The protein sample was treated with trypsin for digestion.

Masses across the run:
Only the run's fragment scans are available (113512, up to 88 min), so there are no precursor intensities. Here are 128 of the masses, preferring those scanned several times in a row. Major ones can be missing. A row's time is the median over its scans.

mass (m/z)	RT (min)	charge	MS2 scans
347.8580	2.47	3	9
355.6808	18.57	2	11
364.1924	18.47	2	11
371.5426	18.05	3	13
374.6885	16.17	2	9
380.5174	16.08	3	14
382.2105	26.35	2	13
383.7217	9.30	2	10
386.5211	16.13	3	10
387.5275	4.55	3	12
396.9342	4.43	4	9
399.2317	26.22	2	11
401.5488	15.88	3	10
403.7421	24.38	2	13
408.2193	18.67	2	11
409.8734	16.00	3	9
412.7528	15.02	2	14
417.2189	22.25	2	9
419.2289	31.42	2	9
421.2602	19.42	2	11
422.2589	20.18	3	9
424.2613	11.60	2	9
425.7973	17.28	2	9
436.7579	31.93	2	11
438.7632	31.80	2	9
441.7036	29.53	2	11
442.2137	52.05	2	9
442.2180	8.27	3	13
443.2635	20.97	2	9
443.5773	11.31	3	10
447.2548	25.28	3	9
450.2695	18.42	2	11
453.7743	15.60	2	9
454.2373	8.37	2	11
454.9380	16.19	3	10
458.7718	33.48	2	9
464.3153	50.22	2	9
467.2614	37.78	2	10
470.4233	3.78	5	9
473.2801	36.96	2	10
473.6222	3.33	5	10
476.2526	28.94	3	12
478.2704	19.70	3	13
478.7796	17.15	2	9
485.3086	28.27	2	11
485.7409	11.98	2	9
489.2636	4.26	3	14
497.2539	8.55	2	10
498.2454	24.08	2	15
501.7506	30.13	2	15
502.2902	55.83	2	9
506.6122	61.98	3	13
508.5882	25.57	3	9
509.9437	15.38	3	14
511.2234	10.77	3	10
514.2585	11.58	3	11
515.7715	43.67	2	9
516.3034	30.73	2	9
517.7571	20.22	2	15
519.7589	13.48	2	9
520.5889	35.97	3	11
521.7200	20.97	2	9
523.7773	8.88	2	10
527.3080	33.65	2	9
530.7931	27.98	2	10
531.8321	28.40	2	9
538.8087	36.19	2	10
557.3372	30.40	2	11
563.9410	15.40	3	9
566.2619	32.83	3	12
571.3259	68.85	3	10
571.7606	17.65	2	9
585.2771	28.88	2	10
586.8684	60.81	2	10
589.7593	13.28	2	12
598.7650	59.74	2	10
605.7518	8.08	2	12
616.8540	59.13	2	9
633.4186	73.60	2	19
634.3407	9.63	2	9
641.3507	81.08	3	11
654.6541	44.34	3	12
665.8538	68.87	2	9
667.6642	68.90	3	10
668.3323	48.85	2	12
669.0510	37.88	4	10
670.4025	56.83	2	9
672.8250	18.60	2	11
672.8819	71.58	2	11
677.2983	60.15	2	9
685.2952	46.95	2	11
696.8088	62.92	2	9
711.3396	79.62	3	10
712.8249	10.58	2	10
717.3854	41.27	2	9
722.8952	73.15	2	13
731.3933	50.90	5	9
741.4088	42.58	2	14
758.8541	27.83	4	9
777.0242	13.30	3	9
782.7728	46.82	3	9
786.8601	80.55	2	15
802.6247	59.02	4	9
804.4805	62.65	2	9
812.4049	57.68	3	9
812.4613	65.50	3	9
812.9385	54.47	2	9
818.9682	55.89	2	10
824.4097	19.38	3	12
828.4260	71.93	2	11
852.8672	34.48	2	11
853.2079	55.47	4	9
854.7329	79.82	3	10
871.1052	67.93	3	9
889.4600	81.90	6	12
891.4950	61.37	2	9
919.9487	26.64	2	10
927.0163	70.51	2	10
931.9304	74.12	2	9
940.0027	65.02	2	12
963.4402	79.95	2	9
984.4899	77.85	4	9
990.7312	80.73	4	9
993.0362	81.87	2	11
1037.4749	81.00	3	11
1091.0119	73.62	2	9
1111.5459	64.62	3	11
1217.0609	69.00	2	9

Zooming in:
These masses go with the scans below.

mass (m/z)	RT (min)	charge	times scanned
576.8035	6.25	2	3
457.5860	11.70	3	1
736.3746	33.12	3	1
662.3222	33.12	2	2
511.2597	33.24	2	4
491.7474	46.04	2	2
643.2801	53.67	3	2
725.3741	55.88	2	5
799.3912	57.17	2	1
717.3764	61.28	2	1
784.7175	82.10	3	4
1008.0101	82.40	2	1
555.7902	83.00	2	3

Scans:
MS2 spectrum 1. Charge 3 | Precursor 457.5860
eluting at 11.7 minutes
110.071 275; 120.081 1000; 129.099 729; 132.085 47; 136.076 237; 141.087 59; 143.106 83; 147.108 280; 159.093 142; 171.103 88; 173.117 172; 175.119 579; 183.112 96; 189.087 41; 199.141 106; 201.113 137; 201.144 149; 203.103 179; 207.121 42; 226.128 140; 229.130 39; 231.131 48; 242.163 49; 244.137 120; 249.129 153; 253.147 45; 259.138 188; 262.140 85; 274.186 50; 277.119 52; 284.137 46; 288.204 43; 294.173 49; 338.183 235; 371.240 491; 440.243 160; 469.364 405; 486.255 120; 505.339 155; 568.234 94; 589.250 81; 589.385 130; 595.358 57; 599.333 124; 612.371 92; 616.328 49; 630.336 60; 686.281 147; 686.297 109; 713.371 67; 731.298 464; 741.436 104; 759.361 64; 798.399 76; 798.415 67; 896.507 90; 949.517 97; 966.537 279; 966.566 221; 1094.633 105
Rank 1: FEKPQEQLPVR (confidence 0.99)
Marked peaks: 120.081 F immonium; 175.119 y1+; 274.186 y2+; 277.119 b2+; 371.240 y3+; 595.358 y5-NH3+; 612.371 y5+; 630.336 b5+; 741.436 y6+; 759.361 b6+; 949.517 y8-NH3+; 966.537 y8+; 1094.633 y9+

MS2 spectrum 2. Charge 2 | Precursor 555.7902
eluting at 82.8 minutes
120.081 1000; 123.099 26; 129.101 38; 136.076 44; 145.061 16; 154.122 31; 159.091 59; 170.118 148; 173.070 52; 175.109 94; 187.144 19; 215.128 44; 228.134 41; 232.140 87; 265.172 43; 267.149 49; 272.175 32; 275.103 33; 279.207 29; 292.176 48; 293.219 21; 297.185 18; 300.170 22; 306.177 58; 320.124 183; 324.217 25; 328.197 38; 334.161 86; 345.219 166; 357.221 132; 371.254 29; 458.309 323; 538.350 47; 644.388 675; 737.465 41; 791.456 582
Rank 1: DGFFWILGR (confidence 0.99)
Marked peaks: 120.081 F immonium; 145.061 a2+; 159.091 W immonium; 232.140 y2+; 272.175 int(WI-CO); 300.170 int(WI); 320.124 b3+; 328.197 y3-NH3+; 458.309 y4+; 644.388 y5+; 791.456 y6+

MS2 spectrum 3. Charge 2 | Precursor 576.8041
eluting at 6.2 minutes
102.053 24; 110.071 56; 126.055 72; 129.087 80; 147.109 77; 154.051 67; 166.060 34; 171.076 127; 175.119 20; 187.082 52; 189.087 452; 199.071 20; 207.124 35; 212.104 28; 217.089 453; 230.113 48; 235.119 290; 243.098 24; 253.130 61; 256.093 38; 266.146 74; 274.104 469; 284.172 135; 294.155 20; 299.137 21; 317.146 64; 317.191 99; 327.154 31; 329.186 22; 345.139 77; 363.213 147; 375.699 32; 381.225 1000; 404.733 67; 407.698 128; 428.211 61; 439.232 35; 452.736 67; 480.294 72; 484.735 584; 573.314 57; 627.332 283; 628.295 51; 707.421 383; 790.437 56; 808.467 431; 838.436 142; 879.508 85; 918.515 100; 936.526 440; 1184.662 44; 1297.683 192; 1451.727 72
Rank 1: SEGATGGLVPHK (confidence 0.99)
Marked peaks: 102.053 E immonium; 110.071 H immonium; 189.087 a2+; 199.071 b2-H2O+; 207.124 int(PH-CO); 212.104 int(GAT-H2O); 230.113 int(GAT); 235.119 int(PH); 256.093 b3-H2O+; 274.104 b3+; 284.172 y2+; 317.146 a4+; 317.191 y6-NH3++; 345.139 b4+; 363.213 y3-H2O+; 381.225 y3+; 480.294 y4+; 707.421 y7+; 808.467 y8+; 879.508 y9+; 918.515 y10-H2O+; 936.526 y10+

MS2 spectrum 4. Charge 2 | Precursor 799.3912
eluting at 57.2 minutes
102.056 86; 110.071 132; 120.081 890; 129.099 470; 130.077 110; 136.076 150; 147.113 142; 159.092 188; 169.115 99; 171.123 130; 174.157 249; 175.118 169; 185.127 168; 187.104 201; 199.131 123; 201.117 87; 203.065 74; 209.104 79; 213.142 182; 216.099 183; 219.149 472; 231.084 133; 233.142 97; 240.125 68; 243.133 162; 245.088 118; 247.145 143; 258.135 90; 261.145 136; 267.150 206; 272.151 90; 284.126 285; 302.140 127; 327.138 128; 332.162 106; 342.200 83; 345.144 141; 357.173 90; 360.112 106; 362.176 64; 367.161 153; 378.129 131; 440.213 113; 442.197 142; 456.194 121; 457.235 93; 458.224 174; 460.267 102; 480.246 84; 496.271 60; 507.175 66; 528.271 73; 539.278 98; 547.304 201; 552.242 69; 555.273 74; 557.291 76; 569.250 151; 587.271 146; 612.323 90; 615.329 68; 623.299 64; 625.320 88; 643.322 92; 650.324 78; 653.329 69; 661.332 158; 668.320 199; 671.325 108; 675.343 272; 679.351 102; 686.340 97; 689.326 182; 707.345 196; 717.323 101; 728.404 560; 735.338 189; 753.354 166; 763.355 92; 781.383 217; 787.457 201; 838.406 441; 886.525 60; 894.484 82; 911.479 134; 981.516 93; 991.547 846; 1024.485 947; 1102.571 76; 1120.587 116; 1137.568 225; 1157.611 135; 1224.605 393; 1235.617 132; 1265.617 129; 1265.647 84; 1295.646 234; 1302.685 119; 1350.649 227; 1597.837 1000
Rank 1: DSVASIWYSINGER as its M+1 isotope (confidence 0.99)
Marked peaks: 102.056 E immonium; 136.076 Y immonium; 159.092 W immonium; 175.118 y1+; 203.065 b2+; 284.126 b3-H2O+; 302.140 b3+; 442.197 b5-H2O+; 555.273 b6-H2O+; 675.343 y6+; 838.406 y7+; 1024.485 y8+; 1137.568 y9+; 1224.605 y10+; 1295.646 y11+

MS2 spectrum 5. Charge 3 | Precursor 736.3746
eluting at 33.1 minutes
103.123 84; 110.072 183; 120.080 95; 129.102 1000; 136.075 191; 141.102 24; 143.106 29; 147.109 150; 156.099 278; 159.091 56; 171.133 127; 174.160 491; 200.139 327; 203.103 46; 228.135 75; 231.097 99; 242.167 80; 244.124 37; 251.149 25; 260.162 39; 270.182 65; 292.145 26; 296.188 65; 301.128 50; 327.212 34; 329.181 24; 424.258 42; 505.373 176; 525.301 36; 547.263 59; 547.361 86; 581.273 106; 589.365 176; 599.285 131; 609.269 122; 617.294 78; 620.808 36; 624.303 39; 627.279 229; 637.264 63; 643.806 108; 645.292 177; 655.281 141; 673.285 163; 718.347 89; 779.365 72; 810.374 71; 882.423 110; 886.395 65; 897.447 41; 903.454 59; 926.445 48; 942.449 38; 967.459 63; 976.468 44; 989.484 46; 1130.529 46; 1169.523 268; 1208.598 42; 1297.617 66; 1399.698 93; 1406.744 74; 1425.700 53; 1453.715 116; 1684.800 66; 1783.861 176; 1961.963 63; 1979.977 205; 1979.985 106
Rank 1: NIPVVQTASKPWSTDENLAH (confidence 0.80)
Marked peaks: 110.072 H immonium; 159.091 W immonium; 200.139 a2+; 228.135 b2+; 292.145 y5++; 424.258 b4+; 886.395 y8+; 1169.523 y10+; 1297.617 y11+; 1684.800 y15+; 1783.861 y16+; 1961.963 y18-H2O+; 1979.985 y18+

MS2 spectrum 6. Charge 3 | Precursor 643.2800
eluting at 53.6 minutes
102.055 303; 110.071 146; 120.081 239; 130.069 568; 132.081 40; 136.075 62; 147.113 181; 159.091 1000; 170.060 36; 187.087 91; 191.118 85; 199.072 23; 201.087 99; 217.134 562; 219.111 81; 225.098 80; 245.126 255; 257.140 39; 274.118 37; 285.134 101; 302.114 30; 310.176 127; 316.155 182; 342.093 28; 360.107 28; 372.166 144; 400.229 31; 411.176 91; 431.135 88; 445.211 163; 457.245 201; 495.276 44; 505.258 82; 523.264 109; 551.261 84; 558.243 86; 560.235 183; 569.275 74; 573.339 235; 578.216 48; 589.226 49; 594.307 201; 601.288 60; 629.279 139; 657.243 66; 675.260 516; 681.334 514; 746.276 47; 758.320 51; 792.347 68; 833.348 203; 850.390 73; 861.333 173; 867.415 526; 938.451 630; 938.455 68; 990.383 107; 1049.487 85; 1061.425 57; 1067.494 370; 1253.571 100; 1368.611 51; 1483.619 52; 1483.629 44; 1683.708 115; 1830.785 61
Rank 1: PFAEDDWEAWSHFYK (confidence 0.99)
Marked peaks: 102.055 E immonium; 110.071 H immonium; 120.081 F immonium; 136.075 Y immonium; 147.113 y1+; 159.091 W immonium; 191.118 int(FA-CO); 201.087 int(AE); 217.134 a2+; 219.111 int(FA); 225.098 int(SH); 245.126 b2+; 257.140 int(HF-CO); 274.118 int(WS); 285.134 int(HF); 302.114 int(DW); 310.176 y2+; 342.093 int(EDD-H2O); 360.107 int(EDD); 372.166 int(SHF); 411.176 int(WSH); 445.211 b4+; 457.245 y3+; 558.243 int(WSHF); 560.235 b5+; 594.307 y4+; 657.243 b6-H2O+; 675.260 b6+; 681.334 y5+; 833.348 y13-H2O++; 850.390 y6-NH3+; 861.333 b7+; 867.415 y6+; 938.451 y7+; 990.383 b8+; 1049.487 y8-H2O+; 1061.425 b9+; 1067.494 y8+; 1253.571 y9+; 1368.611 y10+; 1483.629 y11+; 1683.708 y13+; 1830.785 y14+

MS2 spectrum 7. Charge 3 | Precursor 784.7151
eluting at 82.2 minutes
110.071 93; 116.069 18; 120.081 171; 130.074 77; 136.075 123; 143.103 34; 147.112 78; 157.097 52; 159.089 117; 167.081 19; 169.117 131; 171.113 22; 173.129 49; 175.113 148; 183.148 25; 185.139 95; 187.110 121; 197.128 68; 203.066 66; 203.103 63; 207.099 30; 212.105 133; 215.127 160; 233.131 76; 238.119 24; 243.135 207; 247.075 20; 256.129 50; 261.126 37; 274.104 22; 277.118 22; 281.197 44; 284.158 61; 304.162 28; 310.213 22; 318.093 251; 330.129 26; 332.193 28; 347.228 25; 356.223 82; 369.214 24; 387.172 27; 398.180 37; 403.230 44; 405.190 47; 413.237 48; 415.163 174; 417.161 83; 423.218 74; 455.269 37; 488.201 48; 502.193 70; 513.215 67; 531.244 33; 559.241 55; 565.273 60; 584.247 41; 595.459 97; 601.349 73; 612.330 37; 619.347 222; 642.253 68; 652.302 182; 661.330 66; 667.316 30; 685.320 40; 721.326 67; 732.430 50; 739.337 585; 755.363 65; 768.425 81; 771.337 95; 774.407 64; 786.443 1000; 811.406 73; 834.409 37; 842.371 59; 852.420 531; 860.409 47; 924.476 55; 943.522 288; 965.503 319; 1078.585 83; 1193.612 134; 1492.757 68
Rank 1: SDDVAATLSPAMDILISSNFER (confidence 0.99)
Marked peaks: 120.081 F immonium; 203.066 b2+; 238.119 int(SPA-H2O); 256.129 int(SPA); 304.162 y2+; 318.093 b3+; 330.129 int(DDV); 369.214 int(LSPA); 387.172 int(SPAM); 415.163 int(PAMD); 417.161 b4+; 488.201 b5+; 531.244 a6+; 559.241 b6+; 565.273 y4+; 652.302 y5+; 721.326 y6-H2O+; 739.337 y6+; 755.363 b8-H2O+; 834.409 y7-H2O+; 852.420 y7+; 860.409 b9+; 965.503 y8+; 1078.585 y9+; 1193.612 y10+; 1492.757 y13+

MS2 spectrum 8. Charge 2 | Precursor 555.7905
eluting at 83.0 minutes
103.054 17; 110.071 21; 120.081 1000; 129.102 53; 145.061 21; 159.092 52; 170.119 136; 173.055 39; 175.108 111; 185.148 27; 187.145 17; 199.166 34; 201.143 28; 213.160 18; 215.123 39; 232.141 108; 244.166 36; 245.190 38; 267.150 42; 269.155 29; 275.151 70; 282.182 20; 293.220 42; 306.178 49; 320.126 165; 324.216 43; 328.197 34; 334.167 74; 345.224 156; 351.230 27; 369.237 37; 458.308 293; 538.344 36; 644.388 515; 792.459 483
Same precursor as scan 2 and at about the same time. Recurring here: scan 2's b3+, y2+, y4+ and y5+.
Rank 1: DGFFWILGR (confidence 0.99)
Marked peaks: 120.081 F immonium; 145.061 a2+; 159.092 W immonium; 173.055 b2+; 232.141 y2+; 320.126 b3+; 328.197 y3-NH3+; 345.224 y3+; 458.308 y4+; 644.388 y5+

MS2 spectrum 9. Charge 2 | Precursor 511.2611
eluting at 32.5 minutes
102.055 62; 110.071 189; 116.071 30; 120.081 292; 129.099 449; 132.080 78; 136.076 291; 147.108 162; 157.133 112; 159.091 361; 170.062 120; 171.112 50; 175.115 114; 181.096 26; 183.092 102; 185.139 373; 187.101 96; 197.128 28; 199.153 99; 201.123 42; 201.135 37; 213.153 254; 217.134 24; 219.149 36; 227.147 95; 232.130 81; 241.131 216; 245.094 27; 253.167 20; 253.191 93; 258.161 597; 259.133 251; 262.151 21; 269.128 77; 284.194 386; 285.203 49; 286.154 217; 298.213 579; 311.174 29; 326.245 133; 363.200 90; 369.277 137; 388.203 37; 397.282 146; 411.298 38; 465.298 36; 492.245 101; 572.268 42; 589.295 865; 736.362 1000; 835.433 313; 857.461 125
Rank 1: WVFPETSR (confidence 0.99)
Marked peaks: 102.055 E immonium; 120.081 F immonium; 159.091 W immonium; 258.161 a2+; 262.151 y2+; 286.154 b2+; 363.200 y3+; 492.245 y4+; 572.268 y5-NH3+; 589.295 y5+; 736.362 y6+; 835.433 y7+

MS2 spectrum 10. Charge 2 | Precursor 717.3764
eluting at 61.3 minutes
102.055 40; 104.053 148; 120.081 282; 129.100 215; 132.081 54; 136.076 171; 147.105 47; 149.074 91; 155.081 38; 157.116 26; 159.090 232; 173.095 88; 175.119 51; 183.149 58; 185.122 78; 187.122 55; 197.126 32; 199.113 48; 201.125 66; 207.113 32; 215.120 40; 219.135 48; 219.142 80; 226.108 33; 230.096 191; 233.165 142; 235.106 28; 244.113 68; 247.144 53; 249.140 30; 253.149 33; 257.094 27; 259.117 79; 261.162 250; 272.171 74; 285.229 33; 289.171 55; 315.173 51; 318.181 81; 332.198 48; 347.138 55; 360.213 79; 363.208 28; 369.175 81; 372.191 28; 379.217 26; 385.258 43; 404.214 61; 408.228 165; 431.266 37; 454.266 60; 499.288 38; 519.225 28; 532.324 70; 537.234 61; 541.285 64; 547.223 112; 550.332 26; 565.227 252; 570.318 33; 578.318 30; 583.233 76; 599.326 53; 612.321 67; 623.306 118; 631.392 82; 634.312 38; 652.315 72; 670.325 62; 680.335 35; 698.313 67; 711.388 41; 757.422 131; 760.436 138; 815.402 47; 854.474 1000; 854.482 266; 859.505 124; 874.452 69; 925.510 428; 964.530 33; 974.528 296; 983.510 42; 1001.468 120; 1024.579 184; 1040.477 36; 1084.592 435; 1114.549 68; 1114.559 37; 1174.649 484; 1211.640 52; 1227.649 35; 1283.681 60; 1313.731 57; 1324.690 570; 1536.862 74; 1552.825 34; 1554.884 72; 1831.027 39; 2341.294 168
Rank 1: MQSLDVEVFLPR (confidence 0.99)
Marked peaks: 102.055 E immonium; 104.053 M immonium; 120.081 F immonium; 175.119 y1+; 272.171 y2+; 347.138 b3+; 385.258 y3+; 532.324 y4+; 631.392 y5+; 760.436 y6+; 859.505 y7+; 974.528 y8+; 1174.649 y10+
Likely co-fragmented peptide: FLFVAPPSVDALR [z=2] - 261.162 b2+; 408.228 b3+; 757.422 y7+; 854.474 y8+; 925.510 y9+; 1024.579 y10+

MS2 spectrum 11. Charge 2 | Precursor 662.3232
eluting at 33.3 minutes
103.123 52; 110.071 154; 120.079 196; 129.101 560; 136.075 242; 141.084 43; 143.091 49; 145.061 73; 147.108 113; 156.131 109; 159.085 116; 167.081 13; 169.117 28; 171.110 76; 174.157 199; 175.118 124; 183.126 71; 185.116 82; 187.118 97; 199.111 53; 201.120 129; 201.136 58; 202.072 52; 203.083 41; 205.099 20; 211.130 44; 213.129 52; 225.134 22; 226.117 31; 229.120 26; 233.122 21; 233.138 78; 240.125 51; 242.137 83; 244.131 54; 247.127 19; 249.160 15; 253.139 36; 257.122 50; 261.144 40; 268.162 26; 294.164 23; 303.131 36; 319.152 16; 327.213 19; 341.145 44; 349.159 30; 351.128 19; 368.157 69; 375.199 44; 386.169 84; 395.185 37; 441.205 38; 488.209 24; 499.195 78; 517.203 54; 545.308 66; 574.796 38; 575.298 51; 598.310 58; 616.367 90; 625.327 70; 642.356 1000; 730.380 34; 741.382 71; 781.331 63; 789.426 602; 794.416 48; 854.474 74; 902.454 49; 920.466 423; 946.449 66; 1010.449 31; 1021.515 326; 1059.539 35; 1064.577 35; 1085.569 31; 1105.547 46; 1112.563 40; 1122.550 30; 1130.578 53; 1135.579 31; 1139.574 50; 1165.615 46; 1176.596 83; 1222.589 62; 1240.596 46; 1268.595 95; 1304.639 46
Rank 1: SGGTTMFPGIAER (confidence 0.99)
Marked peaks: 120.079 F immonium; 145.061 b2+; 175.118 y1+; 303.131 b4+; 375.199 y3+; 386.169 b5-H2O+; 517.203 b6-H2O+; 545.308 y5+; 625.327 y6-NH3+; 642.356 y6+; 789.426 y7+; 902.454 y8-H2O+; 920.466 y8+; 1021.515 y9+; 1105.547 y10-NH3+; 1122.550 y10+

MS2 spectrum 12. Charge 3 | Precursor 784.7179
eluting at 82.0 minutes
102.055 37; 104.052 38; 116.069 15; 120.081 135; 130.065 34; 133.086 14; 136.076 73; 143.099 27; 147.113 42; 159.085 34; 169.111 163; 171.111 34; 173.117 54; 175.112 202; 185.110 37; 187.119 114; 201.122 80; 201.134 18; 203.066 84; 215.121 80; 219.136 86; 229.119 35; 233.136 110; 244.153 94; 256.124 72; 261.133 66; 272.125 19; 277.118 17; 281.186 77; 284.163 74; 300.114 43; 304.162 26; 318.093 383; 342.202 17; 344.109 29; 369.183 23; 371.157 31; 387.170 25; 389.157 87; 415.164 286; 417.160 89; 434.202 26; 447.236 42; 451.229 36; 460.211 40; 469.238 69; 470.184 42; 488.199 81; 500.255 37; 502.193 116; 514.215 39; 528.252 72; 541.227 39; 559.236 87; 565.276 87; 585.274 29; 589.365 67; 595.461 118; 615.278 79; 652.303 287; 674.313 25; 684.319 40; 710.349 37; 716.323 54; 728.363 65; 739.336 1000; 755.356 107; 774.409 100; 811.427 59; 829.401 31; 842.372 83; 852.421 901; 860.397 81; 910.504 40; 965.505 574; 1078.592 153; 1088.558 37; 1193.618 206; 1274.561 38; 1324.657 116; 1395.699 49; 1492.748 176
The same precursor as scan 7 and at about the same time. The peaks in common include scan 7's y4+, y5+, y6+, y7+, y8+, y9+, y10+ and y13+.
Rank 1: SDDVAATLSPAMDILISSNFER (confidence 0.99)
Marked peaks: 102.055 E immonium; 104.052 M immonium; 120.081 F immonium; 171.111 int(VA); 201.122 int(LS); 203.066 b2+; 229.119 int(DI); 277.118 int(FE); 304.162 y2+; 318.093 b3+; 342.202 int(DIL); 387.170 int(SPAM); 415.164 int(PAMD); 417.160 b4+; 434.202 y3-NH3+; 451.229 y3+; 470.184 b5-H2O+; 488.199 b5+; 528.252 int(PAMDI); 541.227 b6-H2O+; 559.236 b6+; 565.276 y4+; 652.303 y5+; 739.336 y6+; 755.356 b8-H2O+; 852.421 y7+; 860.397 b9+; 965.505 y8+; 1078.592 y9+; 1193.618 y10+; 1274.561 b13+; 1324.657 y11+; 1395.699 y12+; 1492.748 y13+

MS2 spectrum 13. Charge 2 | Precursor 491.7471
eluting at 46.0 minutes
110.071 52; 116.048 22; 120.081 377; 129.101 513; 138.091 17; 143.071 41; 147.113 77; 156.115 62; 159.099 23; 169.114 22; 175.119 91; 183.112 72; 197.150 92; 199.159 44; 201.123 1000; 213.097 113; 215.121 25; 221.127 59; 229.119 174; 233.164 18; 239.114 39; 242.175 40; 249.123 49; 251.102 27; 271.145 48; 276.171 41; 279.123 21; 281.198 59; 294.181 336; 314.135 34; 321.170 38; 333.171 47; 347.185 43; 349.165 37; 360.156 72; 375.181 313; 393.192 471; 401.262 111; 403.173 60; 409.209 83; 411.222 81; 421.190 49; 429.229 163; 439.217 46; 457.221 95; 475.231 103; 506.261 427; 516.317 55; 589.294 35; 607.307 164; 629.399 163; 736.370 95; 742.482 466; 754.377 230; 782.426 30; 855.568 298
Rank 1: DLFTPDFK (confidence 0.99)
Marked peaks: 120.081 F immonium; 129.101 y1-H2O+; 147.113 y1+; 201.123 a2+; 221.127 int(FT-CO); 229.119 b2+; 249.123 int(FT); 276.171 y2-H2O+; 294.181 y2+; 314.135 int(TPD); 360.156 int(PDF); 409.209 y3+; 506.261 y4+; 589.294 y5-H2O+; 607.307 y5+; 736.370 y6-H2O+; 754.377 y6+

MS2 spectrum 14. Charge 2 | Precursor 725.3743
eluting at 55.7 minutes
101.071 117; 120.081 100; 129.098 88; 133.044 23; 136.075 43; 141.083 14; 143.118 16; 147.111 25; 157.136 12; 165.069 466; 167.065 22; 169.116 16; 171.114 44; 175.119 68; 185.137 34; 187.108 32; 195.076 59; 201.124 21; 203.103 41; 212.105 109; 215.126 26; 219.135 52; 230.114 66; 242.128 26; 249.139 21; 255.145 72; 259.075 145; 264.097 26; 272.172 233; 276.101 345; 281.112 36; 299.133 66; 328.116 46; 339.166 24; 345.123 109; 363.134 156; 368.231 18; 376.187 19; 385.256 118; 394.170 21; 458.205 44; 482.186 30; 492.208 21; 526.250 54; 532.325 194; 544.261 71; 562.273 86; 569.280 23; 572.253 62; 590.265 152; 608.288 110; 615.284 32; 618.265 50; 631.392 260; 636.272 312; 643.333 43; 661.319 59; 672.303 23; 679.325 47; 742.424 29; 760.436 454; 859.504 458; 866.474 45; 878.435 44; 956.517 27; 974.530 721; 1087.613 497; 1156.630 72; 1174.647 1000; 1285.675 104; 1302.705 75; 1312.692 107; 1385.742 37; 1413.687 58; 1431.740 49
Against scan 10, the neutral mass is about 16.00 Da heavier. Recurring here: scan 10's y2+, y3+, y4+, y5+, y6+, y7+, y8+ and y10+. Shifted by that mass: scan 10's b3+ to 363.134.
Rank 1: M(+15.99)QSLDVEVFLPR (confidence 0.99)
Marked peaks: 101.071 Q immonium; 120.081 F immonium; 175.119 y1+; 201.124 int(SL); 212.105 b2-CH4SO+; 255.145 y2-NH3+; 259.075 b2-NH3+; 272.172 y2+; 276.101 b2+; 299.133 b3-CH4SO+; 345.123 b3-H2O+; 363.134 b3+; 368.231 y3-NH3+; 376.187 int(EVF); 385.256 y3+; 458.205 b4-H2O+; 532.325 y4+; 631.392 y5+; 672.303 b6-H2O+; 742.424 y6-H2O+; 760.436 y6+; 859.504 y7+; 956.517 y8-H2O+; 974.530 y8+; 1087.613 y9+; 1156.630 y10-H2O+; 1174.647 y10+; 1285.675 y11-NH3+; 1302.705 y11+

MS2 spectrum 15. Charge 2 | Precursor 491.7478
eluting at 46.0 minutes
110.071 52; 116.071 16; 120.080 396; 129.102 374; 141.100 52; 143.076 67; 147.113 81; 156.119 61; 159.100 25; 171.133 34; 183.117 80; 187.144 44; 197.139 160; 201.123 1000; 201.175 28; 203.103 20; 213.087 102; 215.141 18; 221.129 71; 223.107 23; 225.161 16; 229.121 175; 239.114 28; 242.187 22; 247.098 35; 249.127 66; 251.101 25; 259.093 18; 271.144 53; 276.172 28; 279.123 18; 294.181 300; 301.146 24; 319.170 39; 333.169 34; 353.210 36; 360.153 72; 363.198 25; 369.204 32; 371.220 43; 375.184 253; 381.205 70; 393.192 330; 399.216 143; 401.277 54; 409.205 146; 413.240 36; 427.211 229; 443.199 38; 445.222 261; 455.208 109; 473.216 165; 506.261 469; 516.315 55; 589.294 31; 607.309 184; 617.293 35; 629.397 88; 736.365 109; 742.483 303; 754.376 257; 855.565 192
Same precursor as scan 13 and at about the same time. Recurring here: that scan's b2+, y1+, y2+, y3+, y4+, y5+ and y6+.
Rank 1: DLFTPDFK (confidence 0.99)
Marked peaks: 120.080 F immonium; 129.102 y1-H2O+; 147.113 y1+; 201.123 a2+; 213.087 int(PD); 229.121 b2+; 276.172 y2-H2O+; 294.181 y2+; 360.153 int(PDF); 409.205 y3+; 506.261 y4+; 589.294 y5-H2O+; 607.309 y5+; 736.365 y6-H2O+; 754.376 y6+

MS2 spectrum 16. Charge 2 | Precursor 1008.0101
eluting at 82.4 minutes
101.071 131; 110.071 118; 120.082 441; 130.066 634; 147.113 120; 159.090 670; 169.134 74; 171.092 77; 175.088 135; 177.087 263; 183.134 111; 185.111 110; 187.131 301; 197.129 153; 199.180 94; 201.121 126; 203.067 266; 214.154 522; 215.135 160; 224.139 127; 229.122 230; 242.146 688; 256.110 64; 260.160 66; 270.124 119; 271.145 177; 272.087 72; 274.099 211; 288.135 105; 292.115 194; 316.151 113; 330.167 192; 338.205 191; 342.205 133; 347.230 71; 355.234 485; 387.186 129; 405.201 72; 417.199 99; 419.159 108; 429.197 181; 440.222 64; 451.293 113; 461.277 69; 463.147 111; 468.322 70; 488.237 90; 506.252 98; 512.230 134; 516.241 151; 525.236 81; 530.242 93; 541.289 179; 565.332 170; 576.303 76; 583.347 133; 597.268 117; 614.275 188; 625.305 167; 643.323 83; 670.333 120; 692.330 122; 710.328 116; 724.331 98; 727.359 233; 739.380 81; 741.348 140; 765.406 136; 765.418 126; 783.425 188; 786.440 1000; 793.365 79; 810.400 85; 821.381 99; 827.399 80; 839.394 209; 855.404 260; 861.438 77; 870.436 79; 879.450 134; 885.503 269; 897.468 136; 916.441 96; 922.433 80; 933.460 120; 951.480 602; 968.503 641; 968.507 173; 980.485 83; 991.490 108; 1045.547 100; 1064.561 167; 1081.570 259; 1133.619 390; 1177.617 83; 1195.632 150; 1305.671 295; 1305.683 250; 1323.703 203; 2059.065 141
Rank 1: QIIIDAENALNQWTLDSA (confidence 0.99)
Marked peaks: 101.071 a1+; 159.090 W immonium; 177.087 y2+; 203.067 int(DS); 214.154 a2+; 224.139 b2-H2O+; 242.146 b2+; 270.124 int(WT-H2O); 274.099 y3-H2O+; 288.135 int(WT); 292.115 y3+; 316.151 int(LDS); 330.167 int(TLD); 338.205 b3-NH3+; 342.205 int(IID); 355.234 b3+; 387.186 y4-H2O+; 405.201 y4+; 417.199 int(TLDS); 429.197 int(IDAE); 451.293 b4-NH3+; 468.322 b4+; 488.237 y5-H2O+; 506.252 y5+; 565.332 b5-H2O+; 583.347 b5+; 692.330 y6+; 765.418 b7-H2O+; 783.425 b7+; 879.450 b8-H2O+; 897.468 b8+; 951.480 b9-NH3+; 968.503 b9+; 1064.561 b10-NH3+; 1081.570 b10+; 1177.617 b11-H2O+; 1195.632 b11+; 1305.683 b12-H2O+; 1323.703 b12+

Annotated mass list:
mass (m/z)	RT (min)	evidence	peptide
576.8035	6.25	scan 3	SEGATGGLVPHK
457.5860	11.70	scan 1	FEKPQEQLPVR
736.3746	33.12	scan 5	NIPVVQTASKPWSTDENLAH (uncertain)
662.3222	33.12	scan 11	SGGTTMFPGIAER
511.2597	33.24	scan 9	WVFPETSR
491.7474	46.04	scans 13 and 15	DLFTPDFK
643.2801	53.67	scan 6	PFAEDDWEAWSHFYK
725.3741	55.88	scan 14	M(+15.99)QSLDVEVFLPR
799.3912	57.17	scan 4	DSVASIWYSINGER as its M+1 isotope
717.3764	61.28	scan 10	MQSLDVEVFLPR
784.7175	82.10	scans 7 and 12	SDDVAATLSPAMDILISSNFER
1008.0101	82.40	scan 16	QIIIDAENALNQWTLDSA
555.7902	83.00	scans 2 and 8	DGFFWILGR